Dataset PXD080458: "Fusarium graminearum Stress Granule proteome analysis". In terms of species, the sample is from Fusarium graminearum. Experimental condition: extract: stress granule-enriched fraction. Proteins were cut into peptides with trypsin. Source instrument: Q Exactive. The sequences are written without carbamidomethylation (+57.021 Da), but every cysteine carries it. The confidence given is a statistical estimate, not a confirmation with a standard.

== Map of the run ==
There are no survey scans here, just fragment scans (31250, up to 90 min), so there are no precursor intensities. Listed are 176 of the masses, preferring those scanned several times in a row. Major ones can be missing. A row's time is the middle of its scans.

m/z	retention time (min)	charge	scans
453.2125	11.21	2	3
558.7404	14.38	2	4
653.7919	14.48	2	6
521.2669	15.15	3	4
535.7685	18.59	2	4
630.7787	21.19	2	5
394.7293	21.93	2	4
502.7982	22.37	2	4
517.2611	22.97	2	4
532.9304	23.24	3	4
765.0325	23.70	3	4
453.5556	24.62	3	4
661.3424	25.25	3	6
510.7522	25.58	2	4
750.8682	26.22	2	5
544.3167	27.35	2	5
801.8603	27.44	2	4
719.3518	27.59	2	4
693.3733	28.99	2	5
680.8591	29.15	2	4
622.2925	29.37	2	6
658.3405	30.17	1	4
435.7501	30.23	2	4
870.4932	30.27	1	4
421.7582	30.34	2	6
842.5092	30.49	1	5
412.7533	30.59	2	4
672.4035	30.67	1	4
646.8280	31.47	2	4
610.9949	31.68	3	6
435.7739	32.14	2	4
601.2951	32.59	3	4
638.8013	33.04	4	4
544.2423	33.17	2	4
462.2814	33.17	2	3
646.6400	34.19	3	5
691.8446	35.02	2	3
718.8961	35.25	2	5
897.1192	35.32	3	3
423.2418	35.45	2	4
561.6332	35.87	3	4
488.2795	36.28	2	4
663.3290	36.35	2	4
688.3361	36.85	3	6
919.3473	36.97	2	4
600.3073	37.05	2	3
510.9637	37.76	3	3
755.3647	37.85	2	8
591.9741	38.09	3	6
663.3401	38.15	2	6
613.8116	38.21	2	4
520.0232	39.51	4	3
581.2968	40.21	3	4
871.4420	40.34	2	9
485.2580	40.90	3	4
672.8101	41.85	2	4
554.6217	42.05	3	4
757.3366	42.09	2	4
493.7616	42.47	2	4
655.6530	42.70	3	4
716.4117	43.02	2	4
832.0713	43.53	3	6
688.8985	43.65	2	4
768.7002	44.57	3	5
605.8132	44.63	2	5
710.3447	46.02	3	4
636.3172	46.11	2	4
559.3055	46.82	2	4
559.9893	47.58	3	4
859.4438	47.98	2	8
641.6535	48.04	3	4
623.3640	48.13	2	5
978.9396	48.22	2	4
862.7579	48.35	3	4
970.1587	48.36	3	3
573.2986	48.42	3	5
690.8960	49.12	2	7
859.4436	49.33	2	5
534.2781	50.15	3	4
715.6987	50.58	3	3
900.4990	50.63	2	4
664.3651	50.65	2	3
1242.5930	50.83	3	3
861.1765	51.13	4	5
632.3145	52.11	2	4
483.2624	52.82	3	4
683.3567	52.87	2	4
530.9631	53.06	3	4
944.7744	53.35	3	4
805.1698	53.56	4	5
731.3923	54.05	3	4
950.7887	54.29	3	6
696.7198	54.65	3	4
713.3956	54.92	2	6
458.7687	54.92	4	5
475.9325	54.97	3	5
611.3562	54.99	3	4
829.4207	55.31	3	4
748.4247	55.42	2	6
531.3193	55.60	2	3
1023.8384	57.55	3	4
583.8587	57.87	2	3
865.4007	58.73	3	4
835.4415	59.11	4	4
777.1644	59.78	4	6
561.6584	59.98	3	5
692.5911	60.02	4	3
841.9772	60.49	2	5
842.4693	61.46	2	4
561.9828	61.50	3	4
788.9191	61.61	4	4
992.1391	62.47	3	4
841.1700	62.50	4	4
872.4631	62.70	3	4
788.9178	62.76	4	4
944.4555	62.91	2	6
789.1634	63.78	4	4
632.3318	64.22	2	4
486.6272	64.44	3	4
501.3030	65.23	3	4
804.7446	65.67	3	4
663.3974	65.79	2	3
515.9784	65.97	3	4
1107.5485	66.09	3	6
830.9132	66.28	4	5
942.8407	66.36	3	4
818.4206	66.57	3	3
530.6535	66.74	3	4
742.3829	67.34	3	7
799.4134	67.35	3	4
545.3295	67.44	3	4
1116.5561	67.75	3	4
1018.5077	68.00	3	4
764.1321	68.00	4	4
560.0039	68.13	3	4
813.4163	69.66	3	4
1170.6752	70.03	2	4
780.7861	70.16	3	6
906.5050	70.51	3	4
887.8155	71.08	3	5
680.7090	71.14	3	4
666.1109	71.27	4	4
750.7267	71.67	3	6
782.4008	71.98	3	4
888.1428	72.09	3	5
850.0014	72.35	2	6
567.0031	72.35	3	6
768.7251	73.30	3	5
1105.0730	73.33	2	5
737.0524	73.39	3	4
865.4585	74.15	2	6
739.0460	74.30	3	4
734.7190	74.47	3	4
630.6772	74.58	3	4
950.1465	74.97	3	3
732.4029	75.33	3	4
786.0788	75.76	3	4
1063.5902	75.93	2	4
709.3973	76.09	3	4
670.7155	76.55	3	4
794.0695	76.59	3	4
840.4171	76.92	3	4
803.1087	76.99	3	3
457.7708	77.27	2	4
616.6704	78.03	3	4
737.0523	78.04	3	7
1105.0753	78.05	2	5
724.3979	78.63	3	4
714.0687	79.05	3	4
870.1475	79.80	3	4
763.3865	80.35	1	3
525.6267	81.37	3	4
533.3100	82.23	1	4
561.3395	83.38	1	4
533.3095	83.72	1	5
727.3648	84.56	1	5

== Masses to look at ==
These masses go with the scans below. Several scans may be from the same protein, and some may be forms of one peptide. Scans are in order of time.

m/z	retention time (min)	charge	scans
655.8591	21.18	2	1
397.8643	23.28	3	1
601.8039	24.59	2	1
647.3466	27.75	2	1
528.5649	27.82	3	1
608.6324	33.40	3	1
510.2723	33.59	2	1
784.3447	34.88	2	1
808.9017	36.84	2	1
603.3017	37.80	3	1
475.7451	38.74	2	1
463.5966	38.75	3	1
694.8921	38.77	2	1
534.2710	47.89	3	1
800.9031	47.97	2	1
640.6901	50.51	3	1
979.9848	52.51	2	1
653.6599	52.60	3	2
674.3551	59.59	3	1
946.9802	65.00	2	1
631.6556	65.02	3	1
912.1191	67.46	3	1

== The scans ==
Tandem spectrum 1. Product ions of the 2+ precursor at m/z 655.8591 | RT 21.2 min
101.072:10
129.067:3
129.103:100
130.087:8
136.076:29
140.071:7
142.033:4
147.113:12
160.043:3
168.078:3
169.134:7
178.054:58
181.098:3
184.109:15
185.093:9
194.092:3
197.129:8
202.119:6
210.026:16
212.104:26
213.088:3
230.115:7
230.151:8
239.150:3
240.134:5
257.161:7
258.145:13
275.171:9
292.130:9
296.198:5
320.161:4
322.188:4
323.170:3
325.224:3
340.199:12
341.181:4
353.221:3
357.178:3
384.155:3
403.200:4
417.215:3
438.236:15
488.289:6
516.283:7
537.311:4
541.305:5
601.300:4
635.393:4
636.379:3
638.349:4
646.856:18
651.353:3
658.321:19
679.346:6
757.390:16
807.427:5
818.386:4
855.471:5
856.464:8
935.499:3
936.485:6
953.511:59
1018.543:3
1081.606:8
Ions assigned: 101.07 a(1); 129.10 y(1)-H2O; 130.09 y(1)-NH3; 136.08 immonium Y; 147.11 y(1); 169.13 int(PV-CO); 197.13 int(PV); 202.12 a(2); 212.10 b(2)-H2O; 213.09 b(2)-NH3; 230.12 b(2); 230.15 int(TK); 257.16 y(2)-H2O; 258.15 y(2)-NH3; 275.17 y(2); 292.13 int(YQ); 296.20 int(PVV); 320.16 int(VGY); 325.22 int(KPV); 340.20 b(3)-H2O; 341.18 b(3)-NH3; 353.22 int(PVVG); 384.16 int(GYY); 438.24 y(3); 516.28 int(PVVGY); 541.31 y(9)^2+; 601.30 y(4); 635.39 b(6)-H2O; 636.38 b(6)-NH3; 646.86 prec-H2O^2+; 658.32 y(5); 679.35 int(PVVGYY); 757.39 y(6); 855.47 b(8)-H2O; 856.46 y(7); 936.49 y(8)-NH3; 953.51 y(8); 1018.54 b(9)-H2O; 1081.61 y(9)
Ranked matches:
1. QTKPVVGYYQK, 99%
From: Adenylate kinase (ADK1, A0A2H3H241, Gibberella zeae)

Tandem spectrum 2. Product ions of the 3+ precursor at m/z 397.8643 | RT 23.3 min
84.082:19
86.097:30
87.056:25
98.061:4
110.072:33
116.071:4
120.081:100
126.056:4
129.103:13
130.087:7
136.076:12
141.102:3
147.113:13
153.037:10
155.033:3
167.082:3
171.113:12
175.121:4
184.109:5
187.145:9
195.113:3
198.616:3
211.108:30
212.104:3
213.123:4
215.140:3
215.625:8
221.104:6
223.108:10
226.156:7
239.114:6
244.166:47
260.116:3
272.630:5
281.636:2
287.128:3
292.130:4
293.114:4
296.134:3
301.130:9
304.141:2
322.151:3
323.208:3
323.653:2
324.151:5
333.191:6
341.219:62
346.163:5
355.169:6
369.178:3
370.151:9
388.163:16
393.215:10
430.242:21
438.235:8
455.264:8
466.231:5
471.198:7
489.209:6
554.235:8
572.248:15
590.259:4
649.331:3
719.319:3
Ions assigned: 84.08 immonium K-NH3; 87.06 immonium N; 110.07 immonium H; 120.08 immonium F; 129.10 y(1)-H2O; 130.09 y(1)-NH3; 136.08 immonium Y; 147.11 y(1); 171.11 y(3)^2+; 184.11 int(NP-CO); 195.11 int(PP); 212.10 int(NP); 221.10 int(HT-H2O); 223.11 a(2); 226.16 y(2)-H2O; 239.11 int(HT); 244.17 y(2); 301.13 int(YH); 323.21 y(3)-H2O; 341.22 y(3); 370.15 b(3)-H2O; 388.16 b(3); 438.24 y(4)-NH3; 455.26 y(4); 471.20 b(4)-H2O; 489.21 b(4); 572.25 b(5)-H2O; 590.26 b(5); 719.32 b(6)-H2O
Ranked matches:
1. SYHTTFNPPK, 99%
From: Adenylate kinase (ADK1, A0A2H3H241, Gibberella zeae)

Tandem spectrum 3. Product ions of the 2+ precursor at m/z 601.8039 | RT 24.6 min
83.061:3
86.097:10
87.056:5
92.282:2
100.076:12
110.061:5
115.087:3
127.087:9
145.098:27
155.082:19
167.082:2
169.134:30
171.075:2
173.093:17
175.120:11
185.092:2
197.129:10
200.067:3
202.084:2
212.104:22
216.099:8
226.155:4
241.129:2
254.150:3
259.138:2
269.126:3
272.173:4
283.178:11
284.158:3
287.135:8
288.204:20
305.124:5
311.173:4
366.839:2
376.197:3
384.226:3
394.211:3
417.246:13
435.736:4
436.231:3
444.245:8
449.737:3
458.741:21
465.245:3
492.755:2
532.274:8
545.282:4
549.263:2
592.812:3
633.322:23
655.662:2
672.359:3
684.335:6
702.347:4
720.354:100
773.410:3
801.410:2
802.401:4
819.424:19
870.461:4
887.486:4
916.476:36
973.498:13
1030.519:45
Ions assigned: 86.10 immonium L/I; 145.10 a(2); 155.08 b(2)-H2O; 169.13 int(PV-CO); 173.09 b(2); 175.12 y(1); 197.13 int(PV); 212.10 b(3)-H2O; 216.10 int(TGG); 254.15 int(GPV); 269.13 b(4)-H2O; 287.14 b(4); 288.20 y(2); 311.17 int(GGPV); 417.25 y(3); 449.74 y(8)-H2O^2+; 458.74 y(8)^2+; 465.25 b(6)-H2O; 532.27 y(4); 633.32 y(5); 702.35 y(6)-H2O; 720.35 y(6); 801.41 y(7)-H2O; 802.40 y(7)-NH3; 819.42 y(7); 916.48 y(8); 973.50 y(9); 1030.52 y(10)
Ranked matches:
1. ATGGPVSTDEIR, 99%
From: Adenylate kinase (ADK1, A0A2H3H241, Gibberella zeae)

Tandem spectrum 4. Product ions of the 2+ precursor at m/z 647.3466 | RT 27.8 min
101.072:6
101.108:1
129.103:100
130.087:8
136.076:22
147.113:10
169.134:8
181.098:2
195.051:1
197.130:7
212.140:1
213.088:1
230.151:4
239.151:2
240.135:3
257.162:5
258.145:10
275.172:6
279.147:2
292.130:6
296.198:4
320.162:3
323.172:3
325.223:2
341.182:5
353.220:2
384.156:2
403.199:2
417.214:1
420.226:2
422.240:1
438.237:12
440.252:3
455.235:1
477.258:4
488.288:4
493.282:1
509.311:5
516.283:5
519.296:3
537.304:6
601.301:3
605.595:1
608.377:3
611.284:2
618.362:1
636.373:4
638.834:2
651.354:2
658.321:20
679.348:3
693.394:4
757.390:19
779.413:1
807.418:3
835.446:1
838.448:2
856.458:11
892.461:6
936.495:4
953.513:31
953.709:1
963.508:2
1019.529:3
Relative to scan 1, this peptide measures about 17.03 Da lighter. The peaks in common include scan 1's y(1), y(2), y(4), y(5), y(6) and y(8). Moved by the same mass: that scan's b(2) to 213.09.
Ions assigned: 101.07 immonium Q; 101.11 immonium K; 129.10 y(1)-H2O; 130.09 y(1)-NH3; 136.08 immonium Y; 147.11 y(1); 169.13 int(PV-CO); 197.13 int(PV); 212.14 int(TK-H2O); 213.09 b(2); 230.15 int(TK); 257.16 y(2)-H2O; 258.15 y(2)-NH3; 275.17 y(2); 292.13 int(YQ); 296.20 int(PVV); 320.16 int(VGY); 323.17 b(3)-H2O; 325.22 int(KPV); 341.18 b(3); 353.22 int(PVVG); 384.16 int(GYY); 420.23 b(4)-H2O; 438.24 b(4); 477.26 y(8)^2+; 509.31 a(5); 516.28 int(PVVGY); 519.30 b(5)-H2O; 537.30 b(5); 601.30 y(4); 608.38 a(6); 618.36 b(6)-H2O; 636.37 b(6); 638.83 prec-NH3^2+; 658.32 y(5); 679.35 int(PVVGYY); 693.39 b(7); 757.39 y(6); 838.45 b(8)-H2O; 856.46 b(8); 953.51 y(8); 1019.53 b(9)
Ranked matches:
1. (-17.03)-QTKPVVGYYQK, 99%
From: Adenylate kinase (ADK1, A0A2H3H241, Gibberella zeae)

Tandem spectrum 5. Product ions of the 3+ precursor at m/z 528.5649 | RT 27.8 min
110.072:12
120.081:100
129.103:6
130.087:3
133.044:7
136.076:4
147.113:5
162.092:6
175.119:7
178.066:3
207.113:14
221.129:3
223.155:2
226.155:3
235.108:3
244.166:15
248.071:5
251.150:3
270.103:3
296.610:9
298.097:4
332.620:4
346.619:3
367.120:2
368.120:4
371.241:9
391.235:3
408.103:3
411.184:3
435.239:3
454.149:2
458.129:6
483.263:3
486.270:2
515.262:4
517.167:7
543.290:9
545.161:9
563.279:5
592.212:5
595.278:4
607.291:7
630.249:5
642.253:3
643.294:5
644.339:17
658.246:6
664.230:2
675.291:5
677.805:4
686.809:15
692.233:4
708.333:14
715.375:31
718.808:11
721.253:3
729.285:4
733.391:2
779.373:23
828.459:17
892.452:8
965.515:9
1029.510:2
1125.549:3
Ions assigned: 110.07 immonium H; 120.08 immonium F; 133.04 immonium C(cam); 175.12 y(1); 207.11 a(2); 223.16 int(HL-CO); 235.11 b(2); 248.07 int(SC); 251.15 int(HL); 270.10 int(CH-CO); 298.10 int(CH); 346.62 b(5)^2+; 371.24 y(3)-CH4SO; 408.10 int(SCC); 411.18 int(CHL); 435.24 y(3); 458.13 int(CCH); 483.26 y(9)-CH4SO^2+; 486.27 y(4)-CH4SO; 515.26 y(9)^2+; 543.29 y(5)-CH4SO; 545.16 int(SCCH); 563.28 y(10)-CH4SO^2+; 595.28 y(10)^2+; 607.29 y(5); 643.29 y(11)-CH4SO^2+; 644.34 y(6)-CH4SO; 664.23 a(5); 675.29 y(11)^2+; 686.81 y(12)-CH4SO^2+; 692.23 b(5); 708.33 y(6); 715.38 y(7)-CH4SO; 718.81 y(12)^2+; 779.37 y(7); 828.46 y(8)-CH4SO; 892.45 y(8); 965.52 y(9)-CH4SO; 1029.51 y(9); 1125.55 y(10)-CH4SO
Ranked matches:
1. FSCCHLATGDM(+15.99)LR, 99%
From: Adenylate kinase (ADK1, A0A2H3H241, Gibberella zeae)

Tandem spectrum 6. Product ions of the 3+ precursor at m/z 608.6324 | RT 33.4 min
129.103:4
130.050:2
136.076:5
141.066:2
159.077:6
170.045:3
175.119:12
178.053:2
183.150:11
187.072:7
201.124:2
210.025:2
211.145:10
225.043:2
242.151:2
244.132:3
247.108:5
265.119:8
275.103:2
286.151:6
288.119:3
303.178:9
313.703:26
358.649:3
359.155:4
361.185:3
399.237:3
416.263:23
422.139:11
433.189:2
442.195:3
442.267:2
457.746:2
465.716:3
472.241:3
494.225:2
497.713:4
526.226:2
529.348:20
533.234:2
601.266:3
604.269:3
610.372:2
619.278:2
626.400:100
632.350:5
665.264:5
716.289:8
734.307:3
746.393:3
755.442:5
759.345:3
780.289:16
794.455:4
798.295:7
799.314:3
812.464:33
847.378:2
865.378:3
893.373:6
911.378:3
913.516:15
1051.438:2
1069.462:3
Ions assigned: 136.08 immonium Y; 141.07 int(TG-H2O); 159.08 int(TG); 175.12 y(1); 183.15 int(PL-CO); 187.07 int(GE); 211.15 int(PL); 242.15 int(IQ); 244.13 int(KD); 265.12 a(2); 275.10 b(2)-H2O; 286.15 y(2)-NH3; 288.12 int(TGE); 303.18 y(2); 313.70 y(5)^2+; 359.16 int(KDD); 399.24 y(3)-NH3; 416.26 y(3); 422.14 b(3)-H2O; 472.24 int(KDDI); 497.71 b(8)-H2O^2+; 526.23 b(9)-H2O^2+; 529.35 y(4); 619.28 b(5)-CH4SO; 626.40 y(5); 665.26 b(5)-H2O; 755.44 y(6); 780.29 b(6)-H2O; 794.46 y(7)-H2O; 798.30 b(6); 812.46 y(7); 893.37 b(7)-H2O; 911.38 b(7); 913.52 y(8); 1051.44 b(9)-H2O; 1069.46 b(9)
Ranked matches:
1. EYM(+15.99)KDDITGEPLIQR, 99%
From: Adenylate kinase (ADK1, A0A2H3H241, Gibberella zeae)

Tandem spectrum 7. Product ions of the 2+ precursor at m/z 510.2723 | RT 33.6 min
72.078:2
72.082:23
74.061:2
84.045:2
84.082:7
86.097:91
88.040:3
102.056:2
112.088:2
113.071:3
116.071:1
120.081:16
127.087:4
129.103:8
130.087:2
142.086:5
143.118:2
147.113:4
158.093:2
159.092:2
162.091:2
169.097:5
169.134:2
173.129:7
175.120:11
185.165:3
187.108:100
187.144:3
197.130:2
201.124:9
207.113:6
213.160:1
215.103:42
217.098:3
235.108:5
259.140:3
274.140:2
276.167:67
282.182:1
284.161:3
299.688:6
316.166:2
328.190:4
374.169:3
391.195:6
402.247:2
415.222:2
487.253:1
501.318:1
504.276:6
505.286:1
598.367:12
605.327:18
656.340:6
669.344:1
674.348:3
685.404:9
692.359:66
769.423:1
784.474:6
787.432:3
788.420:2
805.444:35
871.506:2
Ions assigned: 72.08 immonium V; 74.06 immonium T; 86.10 immonium L/I; 88.04 a(1); 112.09 immonium R-NH3; 158.09 y(1)-NH3; 173.13 int(IS-CO); 175.12 y(1); 185.17 int(VI-CO); 187.11 a(2); 201.12 int(IS); 213.16 int(VI); 215.10 b(2); 259.14 y(2)-NH3; 276.17 y(2); 328.19 b(3); 374.17 y(3)-NH3; 391.20 y(3); 415.22 b(4); 487.25 y(4)-NH3; 504.28 y(4); 605.33 y(5); 674.35 y(6)-H2O; 692.36 y(6); 787.43 y(7)-H2O; 788.42 y(7)-NH3; 805.44 y(7)
Ranked matches:
1. DVISTIDTR, 99%
From: Adenylate kinase (ADK1, A0A2H3H241, Gibberella zeae)

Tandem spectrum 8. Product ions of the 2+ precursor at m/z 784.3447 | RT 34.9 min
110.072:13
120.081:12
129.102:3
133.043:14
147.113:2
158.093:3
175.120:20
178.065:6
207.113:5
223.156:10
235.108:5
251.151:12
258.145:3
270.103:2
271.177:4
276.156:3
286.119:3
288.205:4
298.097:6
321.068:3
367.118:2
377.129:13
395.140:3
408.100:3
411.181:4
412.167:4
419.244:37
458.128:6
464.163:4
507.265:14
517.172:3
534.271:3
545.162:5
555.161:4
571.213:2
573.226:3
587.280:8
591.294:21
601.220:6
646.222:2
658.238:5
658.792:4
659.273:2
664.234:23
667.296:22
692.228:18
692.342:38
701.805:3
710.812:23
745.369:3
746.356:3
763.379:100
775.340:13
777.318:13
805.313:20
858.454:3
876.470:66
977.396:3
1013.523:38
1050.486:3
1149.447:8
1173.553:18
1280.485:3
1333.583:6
Against scan 5, this peptide measures about 16.00 Da lighter. The peaks in common include that scan's b(2), b(5) and y(1). Moved by the same mass: that scan's y(3) to 419.24, y(5) to 591.29, y(6) to 692.34, y(7) to 763.38, y(8) to 876.47.
Ions assigned: 110.07 immonium H; 120.08 immonium F; 133.04 immonium C(cam); 158.09 y(1)-NH3; 175.12 y(1); 207.11 a(2); 223.16 int(HL-CO); 235.11 b(2); 251.15 int(HL); 270.10 int(CH-CO); 271.18 y(2)-NH3; 288.21 y(2); 298.10 int(CH); 321.07 int(CC); 377.13 b(3)-H2O; 395.14 b(3); 408.10 int(SCC); 411.18 int(CHL); 419.24 y(3); 458.13 int(CCH); 507.27 y(9)^2+; 534.27 y(4); 545.16 int(SCCH); 571.21 int(CCHL); 587.28 y(10)^2+; 591.29 y(5); 664.23 a(5); 667.30 y(11)^2+; 692.23 b(5); 692.34 y(6); 701.81 y(12)-H2O^2+; 710.81 y(12)^2+; 745.37 y(7)-H2O; 746.36 y(7)-NH3; 763.38 y(7); 775.34 prec-H2O^2+; 777.32 a(6); 805.31 b(6); 858.45 y(8)-H2O; 876.47 y(8); 977.40 b(8); 1013.52 y(9); 1149.45 b(10); 1173.55 y(10); 1280.49 b(11); 1333.58 y(11)
Ranked matches:
1. FSCCHLATGDMLR, 99%
From: Adenylate kinase (ADK1, A0A2H3H241, Gibberella zeae)

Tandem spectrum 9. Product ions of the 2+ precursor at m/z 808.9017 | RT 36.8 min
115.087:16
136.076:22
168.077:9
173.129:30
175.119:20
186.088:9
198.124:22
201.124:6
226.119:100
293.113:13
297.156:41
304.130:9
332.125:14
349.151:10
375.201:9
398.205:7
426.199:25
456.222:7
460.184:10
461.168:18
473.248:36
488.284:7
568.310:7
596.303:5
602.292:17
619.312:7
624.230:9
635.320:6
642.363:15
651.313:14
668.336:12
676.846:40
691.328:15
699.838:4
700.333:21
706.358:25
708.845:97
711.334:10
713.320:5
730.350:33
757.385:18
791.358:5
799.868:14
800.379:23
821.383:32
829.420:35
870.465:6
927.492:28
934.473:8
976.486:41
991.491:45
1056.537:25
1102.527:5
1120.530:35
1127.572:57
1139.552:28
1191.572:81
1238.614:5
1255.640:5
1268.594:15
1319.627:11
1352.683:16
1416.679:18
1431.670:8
Ions assigned: 173.13 a(2); 175.12 y(1); 201.12 b(2); 297.16 int(PQA); 375.20 y(3); 426.20 int(PQAE); 488.28 y(4); 596.30 int(PQAEGL); 635.32 y(5); 642.36 y(6)-CH4SO; 651.31 y(12)-H2O^2+; 676.85 y(13)-CH4SO^2+; 699.84 y(13)-H2O^2+; 700.33 y(13)-NH3^2+; 706.36 y(6); 708.85 y(13)^2+; 757.39 y(7)-CH4SO; 821.38 y(7); 870.47 y(8)-CH4SO; 927.49 y(9)-CH4SO; 934.47 y(8); 991.49 y(9); 1056.54 y(10)-CH4SO; 1102.53 y(10)-H2O; 1120.53 y(10); 1127.57 y(11)-CH4SO; 1191.57 y(11); 1255.64 y(12)-CH4SO; 1319.63 y(12); 1352.68 y(13)-CH4SO; 1416.68 y(13)
Ranked matches:
1. TVPQAEGLDAM(+15.99)LAER, 99%
From: Adenylate kinase (ADK1, A0A2H3H241, Gibberella zeae)

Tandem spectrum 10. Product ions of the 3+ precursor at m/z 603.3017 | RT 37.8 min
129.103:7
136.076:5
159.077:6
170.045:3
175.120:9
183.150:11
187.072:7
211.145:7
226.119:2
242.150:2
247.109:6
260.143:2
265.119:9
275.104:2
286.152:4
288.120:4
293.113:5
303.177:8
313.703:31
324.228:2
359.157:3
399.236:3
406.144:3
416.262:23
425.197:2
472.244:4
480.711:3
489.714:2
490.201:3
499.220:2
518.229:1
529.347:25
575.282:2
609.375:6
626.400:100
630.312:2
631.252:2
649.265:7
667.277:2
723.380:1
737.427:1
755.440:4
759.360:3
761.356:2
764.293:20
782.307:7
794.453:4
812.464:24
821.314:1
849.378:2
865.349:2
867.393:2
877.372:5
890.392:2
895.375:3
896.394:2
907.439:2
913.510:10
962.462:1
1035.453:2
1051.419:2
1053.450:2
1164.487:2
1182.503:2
Relative to scan 6, the neutral mass is about 15.99 Da lighter. Recurring here: that scan's y(2), y(3), y(4), y(5), y(5)^2+, y(6), y(7) and y(8). Shifted by that mass: scan 6's b(6) to 782.31, b(9) to 1053.45.
Ions assigned: 136.08 immonium Y; 159.08 int(TG); 175.12 y(1); 183.15 int(PL-CO); 187.07 int(GE); 211.15 int(PL); 242.15 int(IQ); 260.14 int(MK); 265.12 a(2); 275.10 b(2)-H2O; 286.15 y(2)-NH3; 288.12 int(TGE); 293.11 b(2); 303.18 y(2); 313.70 y(5)^2+; 324.23 int(PLI); 359.16 int(KDD); 399.24 y(3)-NH3; 406.14 b(3)-H2O; 416.26 y(3); 472.24 int(KDDI); 489.71 b(8)-H2O^2+; 490.20 int(MKDD); 518.23 b(9)-H2O^2+; 529.35 y(4); 609.38 y(5)-NH3; 626.40 y(5); 649.27 b(5)-H2O; 667.28 b(5); 737.43 y(6)-H2O; 755.44 y(6); 764.29 b(6)-H2O; 782.31 b(6); 794.45 y(7)-H2O; 812.46 y(7); 877.37 b(7)-H2O; 913.51 y(8); 1035.45 b(9)-H2O; 1053.45 b(9); 1164.49 b(10)-H2O; 1182.50 b(10)
Ranked matches:
1. EYMKDDITGEPLIQR, 99%
From: Adenylate kinase (ADK1, A0A2H3H241, Gibberella zeae)

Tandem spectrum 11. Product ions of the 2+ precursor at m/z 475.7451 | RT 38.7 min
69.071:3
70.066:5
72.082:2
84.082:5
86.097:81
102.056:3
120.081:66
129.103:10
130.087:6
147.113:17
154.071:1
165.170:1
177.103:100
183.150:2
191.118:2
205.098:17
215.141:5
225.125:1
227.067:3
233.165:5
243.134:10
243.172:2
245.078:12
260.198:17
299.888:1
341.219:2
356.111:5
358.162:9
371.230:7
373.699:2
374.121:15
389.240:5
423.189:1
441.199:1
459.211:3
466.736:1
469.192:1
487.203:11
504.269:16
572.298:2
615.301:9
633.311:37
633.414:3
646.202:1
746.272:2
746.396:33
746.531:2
Ions assigned: 84.08 immonium K-NH3; 86.10 immonium L/I; 102.06 immonium E; 120.08 immonium F; 129.10 y(1)-H2O; 130.09 y(1)-NH3; 147.11 y(1); 177.10 a(2); 205.10 b(2); 215.14 int(IE-CO); 225.13 int(IE-H2O); 227.07 int(ED-H2O); 243.13 int(IE); 243.17 y(2)-NH3; 245.08 int(ED); 260.20 y(2); 356.11 int(EDE-H2O); 358.16 int(IED); 371.23 y(3)-H2O; 373.70 y(6)^2+; 374.12 int(EDE); 389.24 y(3); 466.74 prec-H2O^2+; 487.20 int(IEDE); 504.27 y(4); 615.30 y(5)-H2O; 633.31 y(5); 746.40 y(6)
Ranked matches:
1. GFIEDELK, 99%
From: Adenylate kinase (ADK1, A0A2H3H241, Gibberella zeae)

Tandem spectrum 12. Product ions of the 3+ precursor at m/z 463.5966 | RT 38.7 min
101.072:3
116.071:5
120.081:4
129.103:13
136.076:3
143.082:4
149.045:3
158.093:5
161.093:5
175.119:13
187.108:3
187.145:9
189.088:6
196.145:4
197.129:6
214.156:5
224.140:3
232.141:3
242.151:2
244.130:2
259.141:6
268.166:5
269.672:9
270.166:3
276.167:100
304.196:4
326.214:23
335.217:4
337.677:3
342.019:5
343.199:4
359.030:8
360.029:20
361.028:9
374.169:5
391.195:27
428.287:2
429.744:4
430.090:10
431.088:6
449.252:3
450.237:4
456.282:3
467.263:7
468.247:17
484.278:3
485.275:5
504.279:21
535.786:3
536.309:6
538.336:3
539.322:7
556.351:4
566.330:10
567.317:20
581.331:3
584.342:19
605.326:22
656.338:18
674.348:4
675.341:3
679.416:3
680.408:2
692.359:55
Against scan 7, this peptide measures about 369.24 Da heavier. The peaks in common include scan 7's y(1), y(2), y(3), y(4), y(5) and y(6). Moved by the same mass: that scan's b(2) to 584.34 (b(5) here).
Ions assigned: 101.07 a(1); 158.09 y(1)-NH3; 161.09 int(ST-CO); 175.12 y(1); 189.09 int(ST); 214.16 a(2); 224.14 b(2)-H2O; 242.15 b(2); 244.13 y(4)-NH3^2+; 259.14 y(2)-NH3; 276.17 y(2); 337.68 y(6)-H2O^2+; 343.20 int(KDV); 374.17 y(3)-NH3; 391.20 y(3); 456.28 int(LKDV); 467.26 b(4)-H2O; 468.25 b(4)-NH3; 485.28 b(4); 504.28 y(4); 556.35 a(5); 566.33 b(5)-H2O; 567.32 b(5)-NH3; 584.34 b(5); 605.33 y(5); 674.35 y(6)-H2O; 679.42 b(6)-H2O; 692.36 y(6)
Ranked matches:
1. QLKDVISTIDTR, 99%
From: Adenylate kinase (ADK1, A0A2H3H241, Gibberella zeae)

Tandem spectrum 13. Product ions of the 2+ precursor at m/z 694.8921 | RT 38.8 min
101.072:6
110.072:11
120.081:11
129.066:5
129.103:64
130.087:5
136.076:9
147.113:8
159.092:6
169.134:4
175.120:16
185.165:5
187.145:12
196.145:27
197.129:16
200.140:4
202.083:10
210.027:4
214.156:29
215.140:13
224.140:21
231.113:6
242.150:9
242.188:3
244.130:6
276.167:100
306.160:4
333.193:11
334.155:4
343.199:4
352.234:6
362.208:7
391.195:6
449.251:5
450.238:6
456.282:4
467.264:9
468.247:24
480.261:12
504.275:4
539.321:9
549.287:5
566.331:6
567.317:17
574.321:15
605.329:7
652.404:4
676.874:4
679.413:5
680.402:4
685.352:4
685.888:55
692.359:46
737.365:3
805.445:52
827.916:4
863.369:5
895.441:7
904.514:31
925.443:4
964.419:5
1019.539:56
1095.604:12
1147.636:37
The same neutral mass as scan 12, in a different charge state and at about the same time. Shared peaks include scan 12's b(2), y(1), y(2), y(3), y(4), y(5) and y(6).
Ions assigned: 101.07 a(1); 175.12 y(1); 187.15 int(TI-CO); 197.13 int(TI-H2O); 214.16 a(2); 215.14 int(TI); 224.14 b(2)-H2O; 242.15 b(2); 242.19 int(LK); 244.13 int(KD); 276.17 y(2); 343.20 int(KDV); 352.23 b(3)-H2O; 391.20 y(3); 456.28 int(LKDV); 467.26 b(4)-H2O; 468.25 b(4)-NH3; 504.28 y(4); 566.33 b(5)-H2O; 567.32 b(5)-NH3; 574.32 y(10)^2+; 605.33 y(5); 679.41 b(6)-H2O; 680.40 b(6)-NH3; 685.89 prec-H2O^2+; 692.36 y(6); 805.45 y(7); 904.51 y(8); 1019.54 y(9); 1095.60 b(10)-H2O; 1147.64 y(10)
Ranked matches:
1. QLKDVISTIDTR, 99%
From: Adenylate kinase (ADK1, A0A2H3H241, Gibberella zeae)

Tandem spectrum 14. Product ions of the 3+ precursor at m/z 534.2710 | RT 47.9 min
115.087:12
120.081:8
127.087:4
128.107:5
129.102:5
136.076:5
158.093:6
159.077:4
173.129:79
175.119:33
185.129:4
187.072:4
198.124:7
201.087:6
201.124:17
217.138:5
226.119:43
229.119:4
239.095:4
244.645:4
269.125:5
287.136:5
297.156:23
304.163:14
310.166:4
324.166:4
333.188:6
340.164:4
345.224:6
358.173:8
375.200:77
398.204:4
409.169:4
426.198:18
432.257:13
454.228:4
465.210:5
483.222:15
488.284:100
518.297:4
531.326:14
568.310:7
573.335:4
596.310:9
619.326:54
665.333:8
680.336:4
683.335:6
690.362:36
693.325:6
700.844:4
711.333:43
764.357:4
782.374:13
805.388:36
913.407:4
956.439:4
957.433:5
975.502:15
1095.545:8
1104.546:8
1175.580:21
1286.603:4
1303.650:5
Relative to scan 9, the neutral mass is about 16.00 Da lighter. Shared peaks include that scan's b(2), y(1), y(3) and y(4). Shifted by that mass: scan 9's y(5) to 619.33, y(6) to 690.36, y(7) to 805.39, y(9) to 975.50, y(10) to 1104.55.
Ions assigned: 158.09 y(1)-NH3; 159.08 int(EG-CO); 173.13 a(2); 175.12 y(1); 185.13 int(LA); 187.07 int(EG); 198.12 int(PQ-CO); 201.09 int(AE); 201.12 b(2); 226.12 int(PQ); 229.12 int(LD); 244.65 y(4)^2+; 287.14 y(2)-NH3; 297.16 int(PQA); 304.16 y(2); 310.17 y(5)^2+; 358.17 y(3)-NH3; 375.20 y(3); 426.20 int(PQAE); 483.22 int(PQAEG); 488.28 y(4); 619.33 y(5); 665.33 b(7)-H2O; 683.34 b(7); 690.36 y(6); 700.84 y(13)^2+; 805.39 y(7); 975.50 y(9); 1104.55 y(10); 1175.58 y(11); 1286.60 y(12)-NH3
Ranked matches:
1. TVPQAEGLDAMLAER, 99%
From: Adenylate kinase (ADK1, A0A2H3H241, Gibberella zeae)

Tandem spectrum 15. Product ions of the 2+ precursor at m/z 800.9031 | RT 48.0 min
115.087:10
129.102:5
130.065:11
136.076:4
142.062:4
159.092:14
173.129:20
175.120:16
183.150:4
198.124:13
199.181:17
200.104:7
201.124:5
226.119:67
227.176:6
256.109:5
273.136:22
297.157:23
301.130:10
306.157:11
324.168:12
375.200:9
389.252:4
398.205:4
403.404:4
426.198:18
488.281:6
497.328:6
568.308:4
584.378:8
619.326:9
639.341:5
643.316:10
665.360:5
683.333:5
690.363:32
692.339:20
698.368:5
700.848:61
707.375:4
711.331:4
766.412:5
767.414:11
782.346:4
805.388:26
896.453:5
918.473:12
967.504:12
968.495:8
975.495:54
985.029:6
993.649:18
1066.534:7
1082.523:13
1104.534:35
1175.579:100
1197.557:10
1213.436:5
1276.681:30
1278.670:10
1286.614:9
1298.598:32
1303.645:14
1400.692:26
The same neutral mass as scan 14, in a different charge state and at about the same time. Shared peaks include that scan's y(4), y(5), y(6), y(7), y(9), y(10), y(11) and y(13)^2+.
Ions assigned: 173.13 a(2); 175.12 y(1); 198.12 int(PQ-CO); 200.10 int(QA); 201.12 b(2); 226.12 int(PQ); 297.16 int(PQA); 375.20 y(3); 426.20 int(PQAE); 488.28 y(4); 619.33 y(5); 643.32 y(12)-H2O^2+; 683.33 b(7); 690.36 y(6); 692.34 y(13)-NH3^2+; 700.85 y(13)^2+; 805.39 y(7); 918.47 y(8); 975.50 y(9); 1104.53 y(10); 1175.58 y(11); 1286.61 y(12)-NH3; 1303.65 y(12); 1400.69 y(13)
Ranked matches:
1. TVPQAEGLDAMLAER, 99%
From: Adenylate kinase (ADK1, A0A2H3H241, Gibberella zeae)

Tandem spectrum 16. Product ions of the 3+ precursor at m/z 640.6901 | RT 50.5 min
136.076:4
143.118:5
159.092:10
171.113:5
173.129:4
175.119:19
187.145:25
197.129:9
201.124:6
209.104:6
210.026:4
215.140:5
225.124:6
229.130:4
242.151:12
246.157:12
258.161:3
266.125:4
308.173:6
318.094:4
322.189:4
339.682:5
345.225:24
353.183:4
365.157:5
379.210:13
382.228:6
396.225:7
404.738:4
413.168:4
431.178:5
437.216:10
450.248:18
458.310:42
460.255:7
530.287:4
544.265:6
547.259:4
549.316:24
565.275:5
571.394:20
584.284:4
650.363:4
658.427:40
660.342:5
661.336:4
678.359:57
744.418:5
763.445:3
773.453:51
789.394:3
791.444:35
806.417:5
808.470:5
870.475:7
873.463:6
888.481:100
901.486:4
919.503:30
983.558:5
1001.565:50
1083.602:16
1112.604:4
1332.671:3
Ions assigned: 143.12 int(AV-CO); 171.11 int(AV); 173.13 int(SL-CO); 175.12 y(1); 201.12 int(SL); 209.10 int(HA); 225.12 b(2)-NH3; 229.13 y(2)-NH3; 242.15 b(2); 246.16 y(2); 266.13 int(QH); 308.17 int(HAV); 318.09 int(DDS); 339.68 b(6)^2+; 345.23 y(3); 379.21 b(3); 396.23 b(7)^2+; 431.18 int(IDDS); 437.22 int(HAVE); 450.25 b(4); 458.31 y(4); 460.26 b(8)^2+; 549.32 b(5); 571.39 y(5); 650.36 a(6); 658.43 y(6); 660.34 b(6)-H2O; 661.34 b(6)-NH3; 678.36 b(6); 763.45 a(7); 773.45 y(7); 791.44 b(7); 870.48 y(8)-H2O; 888.48 y(8); 901.49 b(8)-H2O; 919.50 b(8); 983.56 y(9)-H2O; 1001.57 y(9); 1112.60 y(10)-NH3
Ranked matches:
1. LQHAVELQIDDSLLVAR, 99%
From: Adenylate kinase (ADK1, A0A2H3H241, Gibberella zeae)

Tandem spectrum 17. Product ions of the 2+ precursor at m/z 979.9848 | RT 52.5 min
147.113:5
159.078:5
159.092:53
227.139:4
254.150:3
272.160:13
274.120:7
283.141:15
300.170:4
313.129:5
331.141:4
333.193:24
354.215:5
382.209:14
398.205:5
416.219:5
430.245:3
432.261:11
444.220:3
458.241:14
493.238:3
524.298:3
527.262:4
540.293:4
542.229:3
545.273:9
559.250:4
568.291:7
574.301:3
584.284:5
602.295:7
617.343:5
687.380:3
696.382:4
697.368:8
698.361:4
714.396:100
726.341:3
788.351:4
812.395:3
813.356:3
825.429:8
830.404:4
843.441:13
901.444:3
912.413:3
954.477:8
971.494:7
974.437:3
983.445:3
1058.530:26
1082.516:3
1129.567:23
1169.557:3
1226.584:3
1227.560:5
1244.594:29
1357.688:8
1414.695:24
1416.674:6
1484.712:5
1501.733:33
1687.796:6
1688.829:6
Ions assigned: 147.11 y(1); 159.08 b(2); 159.09 immonium W; 254.15 b(3)-H2O; 272.16 b(3); 274.12 int(WS); 283.14 int(PGQ); 300.17 int(IW); 313.13 int(WSG-H2O); 331.14 int(WSG); 333.19 y(2); 382.21 int(PGQV); 430.25 a(4); 432.26 y(3); 458.24 b(4); 527.26 b(5)-H2O; 545.27 b(5); 568.29 int(PGQVW); 574.30 a(6); 584.28 b(6)-H2O; 602.30 b(6); 617.34 y(5); 697.37 b(7)-H2O; 714.40 y(6); 812.40 b(8)-H2O; 825.43 y(7)-H2O; 830.40 b(8); 843.44 y(7); 901.44 b(9); 954.48 y(8)-NH3; 971.49 y(8); 1058.53 y(9); 1129.57 y(10); 1226.58 y(11)-H2O; 1227.56 b(12)-H2O; 1244.59 y(11); 1357.69 y(12); 1414.70 y(13); 1484.71 y(14)-NH3; 1501.73 y(14)
Ranked matches:
1. TGIWSGLDASQEPGQVWK, 99%
From: Adenylate kinase (ADK1, A0A2H3H241, Gibberella zeae)

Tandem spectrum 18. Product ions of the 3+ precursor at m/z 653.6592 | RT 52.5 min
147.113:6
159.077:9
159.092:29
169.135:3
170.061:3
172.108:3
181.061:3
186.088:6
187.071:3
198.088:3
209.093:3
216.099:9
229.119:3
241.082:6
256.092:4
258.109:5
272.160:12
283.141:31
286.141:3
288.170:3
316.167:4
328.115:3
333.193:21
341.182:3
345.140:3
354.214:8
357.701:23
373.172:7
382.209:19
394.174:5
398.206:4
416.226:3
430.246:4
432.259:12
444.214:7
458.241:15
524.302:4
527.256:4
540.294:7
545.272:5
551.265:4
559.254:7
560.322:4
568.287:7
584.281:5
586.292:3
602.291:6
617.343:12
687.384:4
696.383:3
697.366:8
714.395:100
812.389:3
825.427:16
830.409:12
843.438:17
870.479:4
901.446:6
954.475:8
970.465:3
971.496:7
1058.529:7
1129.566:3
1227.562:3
The same neutral mass as scan 17, in a different charge state and at about the same time. The peaks in common include scan 17's y(2), y(3), y(5), y(6), y(7), y(8), y(9) and y(10).
Ions assigned: 147.11 y(1); 159.08 b(2); 159.09 immonium W; 186.09 int(GQ); 187.07 int(DA); 198.09 int(SQ-H2O); 216.10 int(SQ); 229.12 int(LD); 258.11 int(QE); 272.16 b(3); 283.14 int(PGQ); 286.14 int(GLD); 316.17 y(2)-NH3; 333.19 y(2); 345.14 int(SQE); 357.70 y(6)^2+; 373.17 int(SGLD); 382.21 int(PGQV); 430.25 a(4); 432.26 y(3); 458.24 b(4); 545.27 b(5); 560.32 y(4); 568.29 int(PGQVW); 584.28 b(6)-H2O; 602.29 b(6); 617.34 y(5); 697.37 b(7)-H2O; 714.40 y(6); 812.39 b(8)-H2O; 825.43 y(7)-H2O; 830.41 b(8); 843.44 y(7); 901.45 b(9); 954.48 y(8)-NH3; 970.47 b(10)-H2O; 971.50 y(8); 1058.53 y(9); 1129.57 y(10); 1227.56 b(12)-H2O
Ranked matches:
1. TGIWSGLDASQEPGQVWK, 99%
From: Adenylate kinase (ADK1, A0A2H3H241, Gibberella zeae)

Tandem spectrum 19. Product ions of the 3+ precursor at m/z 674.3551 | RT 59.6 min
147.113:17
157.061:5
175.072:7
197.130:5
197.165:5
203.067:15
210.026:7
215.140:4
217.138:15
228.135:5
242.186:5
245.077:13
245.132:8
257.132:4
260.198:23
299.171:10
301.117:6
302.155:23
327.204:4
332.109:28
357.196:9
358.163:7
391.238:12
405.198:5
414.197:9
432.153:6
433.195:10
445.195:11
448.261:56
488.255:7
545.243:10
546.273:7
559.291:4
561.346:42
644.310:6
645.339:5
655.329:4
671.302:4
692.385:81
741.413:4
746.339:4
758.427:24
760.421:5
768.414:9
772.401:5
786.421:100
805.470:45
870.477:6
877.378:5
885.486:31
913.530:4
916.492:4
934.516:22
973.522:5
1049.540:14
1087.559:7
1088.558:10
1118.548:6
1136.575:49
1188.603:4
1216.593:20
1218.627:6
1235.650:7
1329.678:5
Ions assigned: 147.11 y(1); 175.07 int(SD-CO); 203.07 int(SD); 217.14 int(IM-CO); 228.14 int(GGL); 242.19 b(2); 245.08 int(DE); 245.13 int(IM); 260.20 y(2); 299.17 int(AGGL); 301.12 int(DAGG); 302.16 int(MIG); 327.20 int(GGLV); 332.11 int(SDE); 358.16 int(DEI); 391.24 y(3); 433.20 int(MIGM); 445.20 int(SDEI); 448.26 y(4); 488.26 b(4); 559.29 b(5); 561.35 y(5); 655.33 b(7)-H2O; 692.39 y(6); 758.43 a(8); 768.41 b(8)-H2O; 786.42 b(8); 805.47 y(7); 885.49 b(9); 934.52 y(8); 1049.54 y(9); 1087.56 b(11); 1136.58 y(10); 1188.60 a(12); 1216.59 b(12); 1218.63 y(11)-NH3; 1235.65 y(11); 1329.68 b(13)
Ranked matches:
1. KIMDAGGLVSDEIMIGMIK, 99%
From: Adenylate kinase (ADK1, A0A2H3H241, Gibberella zeae)

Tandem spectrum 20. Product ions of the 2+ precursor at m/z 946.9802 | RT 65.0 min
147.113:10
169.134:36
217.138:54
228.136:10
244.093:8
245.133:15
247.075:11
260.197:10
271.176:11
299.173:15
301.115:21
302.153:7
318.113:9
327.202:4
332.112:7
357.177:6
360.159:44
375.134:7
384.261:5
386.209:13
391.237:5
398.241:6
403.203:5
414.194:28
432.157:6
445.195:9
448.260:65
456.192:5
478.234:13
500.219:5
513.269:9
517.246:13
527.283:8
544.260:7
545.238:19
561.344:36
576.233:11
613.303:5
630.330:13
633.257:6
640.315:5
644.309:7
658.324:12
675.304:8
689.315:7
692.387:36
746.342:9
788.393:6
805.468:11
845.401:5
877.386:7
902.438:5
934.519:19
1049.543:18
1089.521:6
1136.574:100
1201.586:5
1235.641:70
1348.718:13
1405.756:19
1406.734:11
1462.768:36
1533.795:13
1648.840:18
Compared with scan 19, this peptide measures about 128.10 Da lighter. The peaks in common include that scan's y(4), y(5), y(6), y(7), y(8), y(9), y(10) and y(11). Moved by the same mass: scan 19's b(4) to 360.16 (b(3) here), b(8) to 658.32 (b(7) here), b(13) to 1201.59 (b(12) here).
Ions assigned: 147.11 y(1); 217.14 a(2); 228.14 int(GGL); 244.09 int(DAG); 245.13 b(2); 247.08 int(MD); 260.20 y(2); 299.17 int(AGGL); 301.12 int(DAGG); 302.15 int(MIG); 318.11 int(MDA); 327.20 int(GGLV); 332.11 int(SDE); 360.16 b(3); 375.13 int(MDAG); 391.24 y(3); 445.20 int(SDEI); 448.26 y(4); 517.25 a(6); 545.24 b(6); 561.34 y(5); 630.33 a(7); 640.32 b(7)-H2O; 658.32 b(7); 692.39 y(6); 805.47 y(7); 934.52 y(8); 1049.54 y(9); 1136.57 y(10); 1201.59 b(12); 1235.64 y(11); 1348.72 y(12); 1405.76 y(13); 1462.77 y(14); 1533.80 y(15); 1648.84 y(16)
Ranked matches:
1. IMDAGGLVSDEIMIGMIK, 99%
From: Adenylate kinase (ADK1, A0A2H3H241, Gibberella zeae)

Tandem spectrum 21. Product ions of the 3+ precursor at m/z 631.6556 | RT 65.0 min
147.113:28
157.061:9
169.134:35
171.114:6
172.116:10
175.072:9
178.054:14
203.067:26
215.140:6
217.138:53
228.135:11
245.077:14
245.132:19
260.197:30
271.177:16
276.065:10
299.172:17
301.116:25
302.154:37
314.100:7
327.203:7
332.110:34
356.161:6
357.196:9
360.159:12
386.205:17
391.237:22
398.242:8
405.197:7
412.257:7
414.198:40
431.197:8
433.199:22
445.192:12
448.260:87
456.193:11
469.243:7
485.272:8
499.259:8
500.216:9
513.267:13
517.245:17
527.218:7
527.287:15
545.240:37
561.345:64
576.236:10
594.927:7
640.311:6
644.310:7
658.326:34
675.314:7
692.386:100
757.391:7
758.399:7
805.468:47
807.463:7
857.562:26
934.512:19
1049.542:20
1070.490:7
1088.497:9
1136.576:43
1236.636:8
The same neutral mass as scan 20, at another charge and at about the same time. The peaks in common include that scan's y(3), y(4), y(5), y(6), y(7), y(8), y(9) and y(10).
Ions assigned: 147.11 y(1); 171.11 int(GL); 175.07 int(SD-CO); 203.07 int(SD); 217.14 a(2); 228.14 int(GGL); 245.08 int(DE); 245.13 b(2); 260.20 y(2); 299.17 int(AGGL); 301.12 int(DAGG); 302.15 int(MIG); 314.10 int(SDE-H2O); 327.20 int(GGLV); 332.11 int(SDE); 360.16 b(3); 391.24 y(3); 431.20 b(4); 445.19 int(SDEI); 448.26 y(4); 517.25 a(6); 545.24 b(6); 561.35 y(5); 640.31 b(7)-H2O; 658.33 b(7); 692.39 y(6); 757.39 b(8); 758.40 y(15)-H2O^2+; 805.47 y(7); 934.51 y(8); 1049.54 y(9); 1070.49 b(11)-H2O; 1088.50 b(11); 1136.58 y(10)
Ranked matches:
1. IMDAGGLVSDEIMIGMIK, 99%
From: Adenylate kinase (ADK1, A0A2H3H241, Gibberella zeae)

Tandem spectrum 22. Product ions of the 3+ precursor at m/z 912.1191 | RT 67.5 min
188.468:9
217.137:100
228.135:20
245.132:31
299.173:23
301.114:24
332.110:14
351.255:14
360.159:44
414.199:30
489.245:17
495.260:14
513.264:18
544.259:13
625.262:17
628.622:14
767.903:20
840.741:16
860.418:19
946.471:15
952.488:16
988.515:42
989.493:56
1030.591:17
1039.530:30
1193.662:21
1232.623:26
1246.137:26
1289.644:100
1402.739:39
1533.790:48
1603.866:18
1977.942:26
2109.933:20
Against scan 20, this peptide measures about 841.39 Da heavier. Shared peaks include that scan's b(2) and b(3). Shifted by that mass: scan 20's y(1) to 988.52 (y(8) here), y(3) to 1232.62 (y(10) here), y(4) to 1289.64 (y(11) here), y(5) to 1402.74 (y(12) here), y(6) to 1533.79 (y(13) here).
Ions assigned: 217.14 a(2); 228.14 int(LN); 245.13 b(2); 299.17 int(AGGL); 301.11 int(DAGG); 332.11 int(SDE); 360.16 b(3); 489.25 y(4); 860.42 y(7); 988.52 y(8); 989.49 y(17)^2+; 1232.62 y(10); 1289.64 y(11); 1402.74 y(12); 1533.79 y(13); 1977.94 y(17)
Ranked matches:
1. IMDAGGLVSDEIMIGMIKEELNNNK, 90%
From: Adenylate kinase (ADK1, A0A2H3H241, Gibberella zeae)

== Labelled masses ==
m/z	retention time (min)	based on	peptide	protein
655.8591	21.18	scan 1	QTKPVVGYYQK	ADK1
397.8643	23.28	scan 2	SYHTTFNPPK	ADK1
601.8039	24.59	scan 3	ATGGPVSTDEIR	ADK1
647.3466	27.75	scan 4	(-17.03)-QTKPVVGYYQK	ADK1
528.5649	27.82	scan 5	FSCCHLATGDM(+15.99)LR	ADK1
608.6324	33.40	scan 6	EYM(+15.99)KDDITGEPLIQR	ADK1
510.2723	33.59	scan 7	DVISTIDTR	ADK1
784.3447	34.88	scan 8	FSCCHLATGDMLR	ADK1
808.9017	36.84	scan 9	TVPQAEGLDAM(+15.99)LAER	ADK1
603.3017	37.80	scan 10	EYMKDDITGEPLIQR	ADK1
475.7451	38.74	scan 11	GFIEDELK	ADK1
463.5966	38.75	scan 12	QLKDVISTIDTR	ADK1
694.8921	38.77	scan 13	QLKDVISTIDTR	ADK1
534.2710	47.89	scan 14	TVPQAEGLDAMLAER	ADK1
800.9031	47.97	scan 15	TVPQAEGLDAMLAER	ADK1
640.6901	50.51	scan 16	LQHAVELQIDDSLLVAR	ADK1
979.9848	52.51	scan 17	TGIWSGLDASQEPGQVWK	ADK1
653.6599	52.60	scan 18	TGIWSGLDASQEPGQVWK	ADK1
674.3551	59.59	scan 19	KIMDAGGLVSDEIMIGMIK	ADK1
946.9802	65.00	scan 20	IMDAGGLVSDEIMIGMIK	ADK1
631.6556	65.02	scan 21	IMDAGGLVSDEIMIGMIK	ADK1
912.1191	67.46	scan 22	IMDAGGLVSDEIMIGMIKEELNNNK	ADK1

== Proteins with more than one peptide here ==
- Scans 1, 2, 3, 4, 5, 6, 7, 8, 9, 10, 11, 12, 13, 14, 15, 16, 17, 18, 19, 20, 21 and 22: 14 peptides of Adenylate kinase (ADK1, A0A2H3H241, Gibberella zeae). These scans cover residues 2-21, 29-40, 62-74, 89-114, 128-142, 146-162, 175-199 and 217-245 of its 258 residues.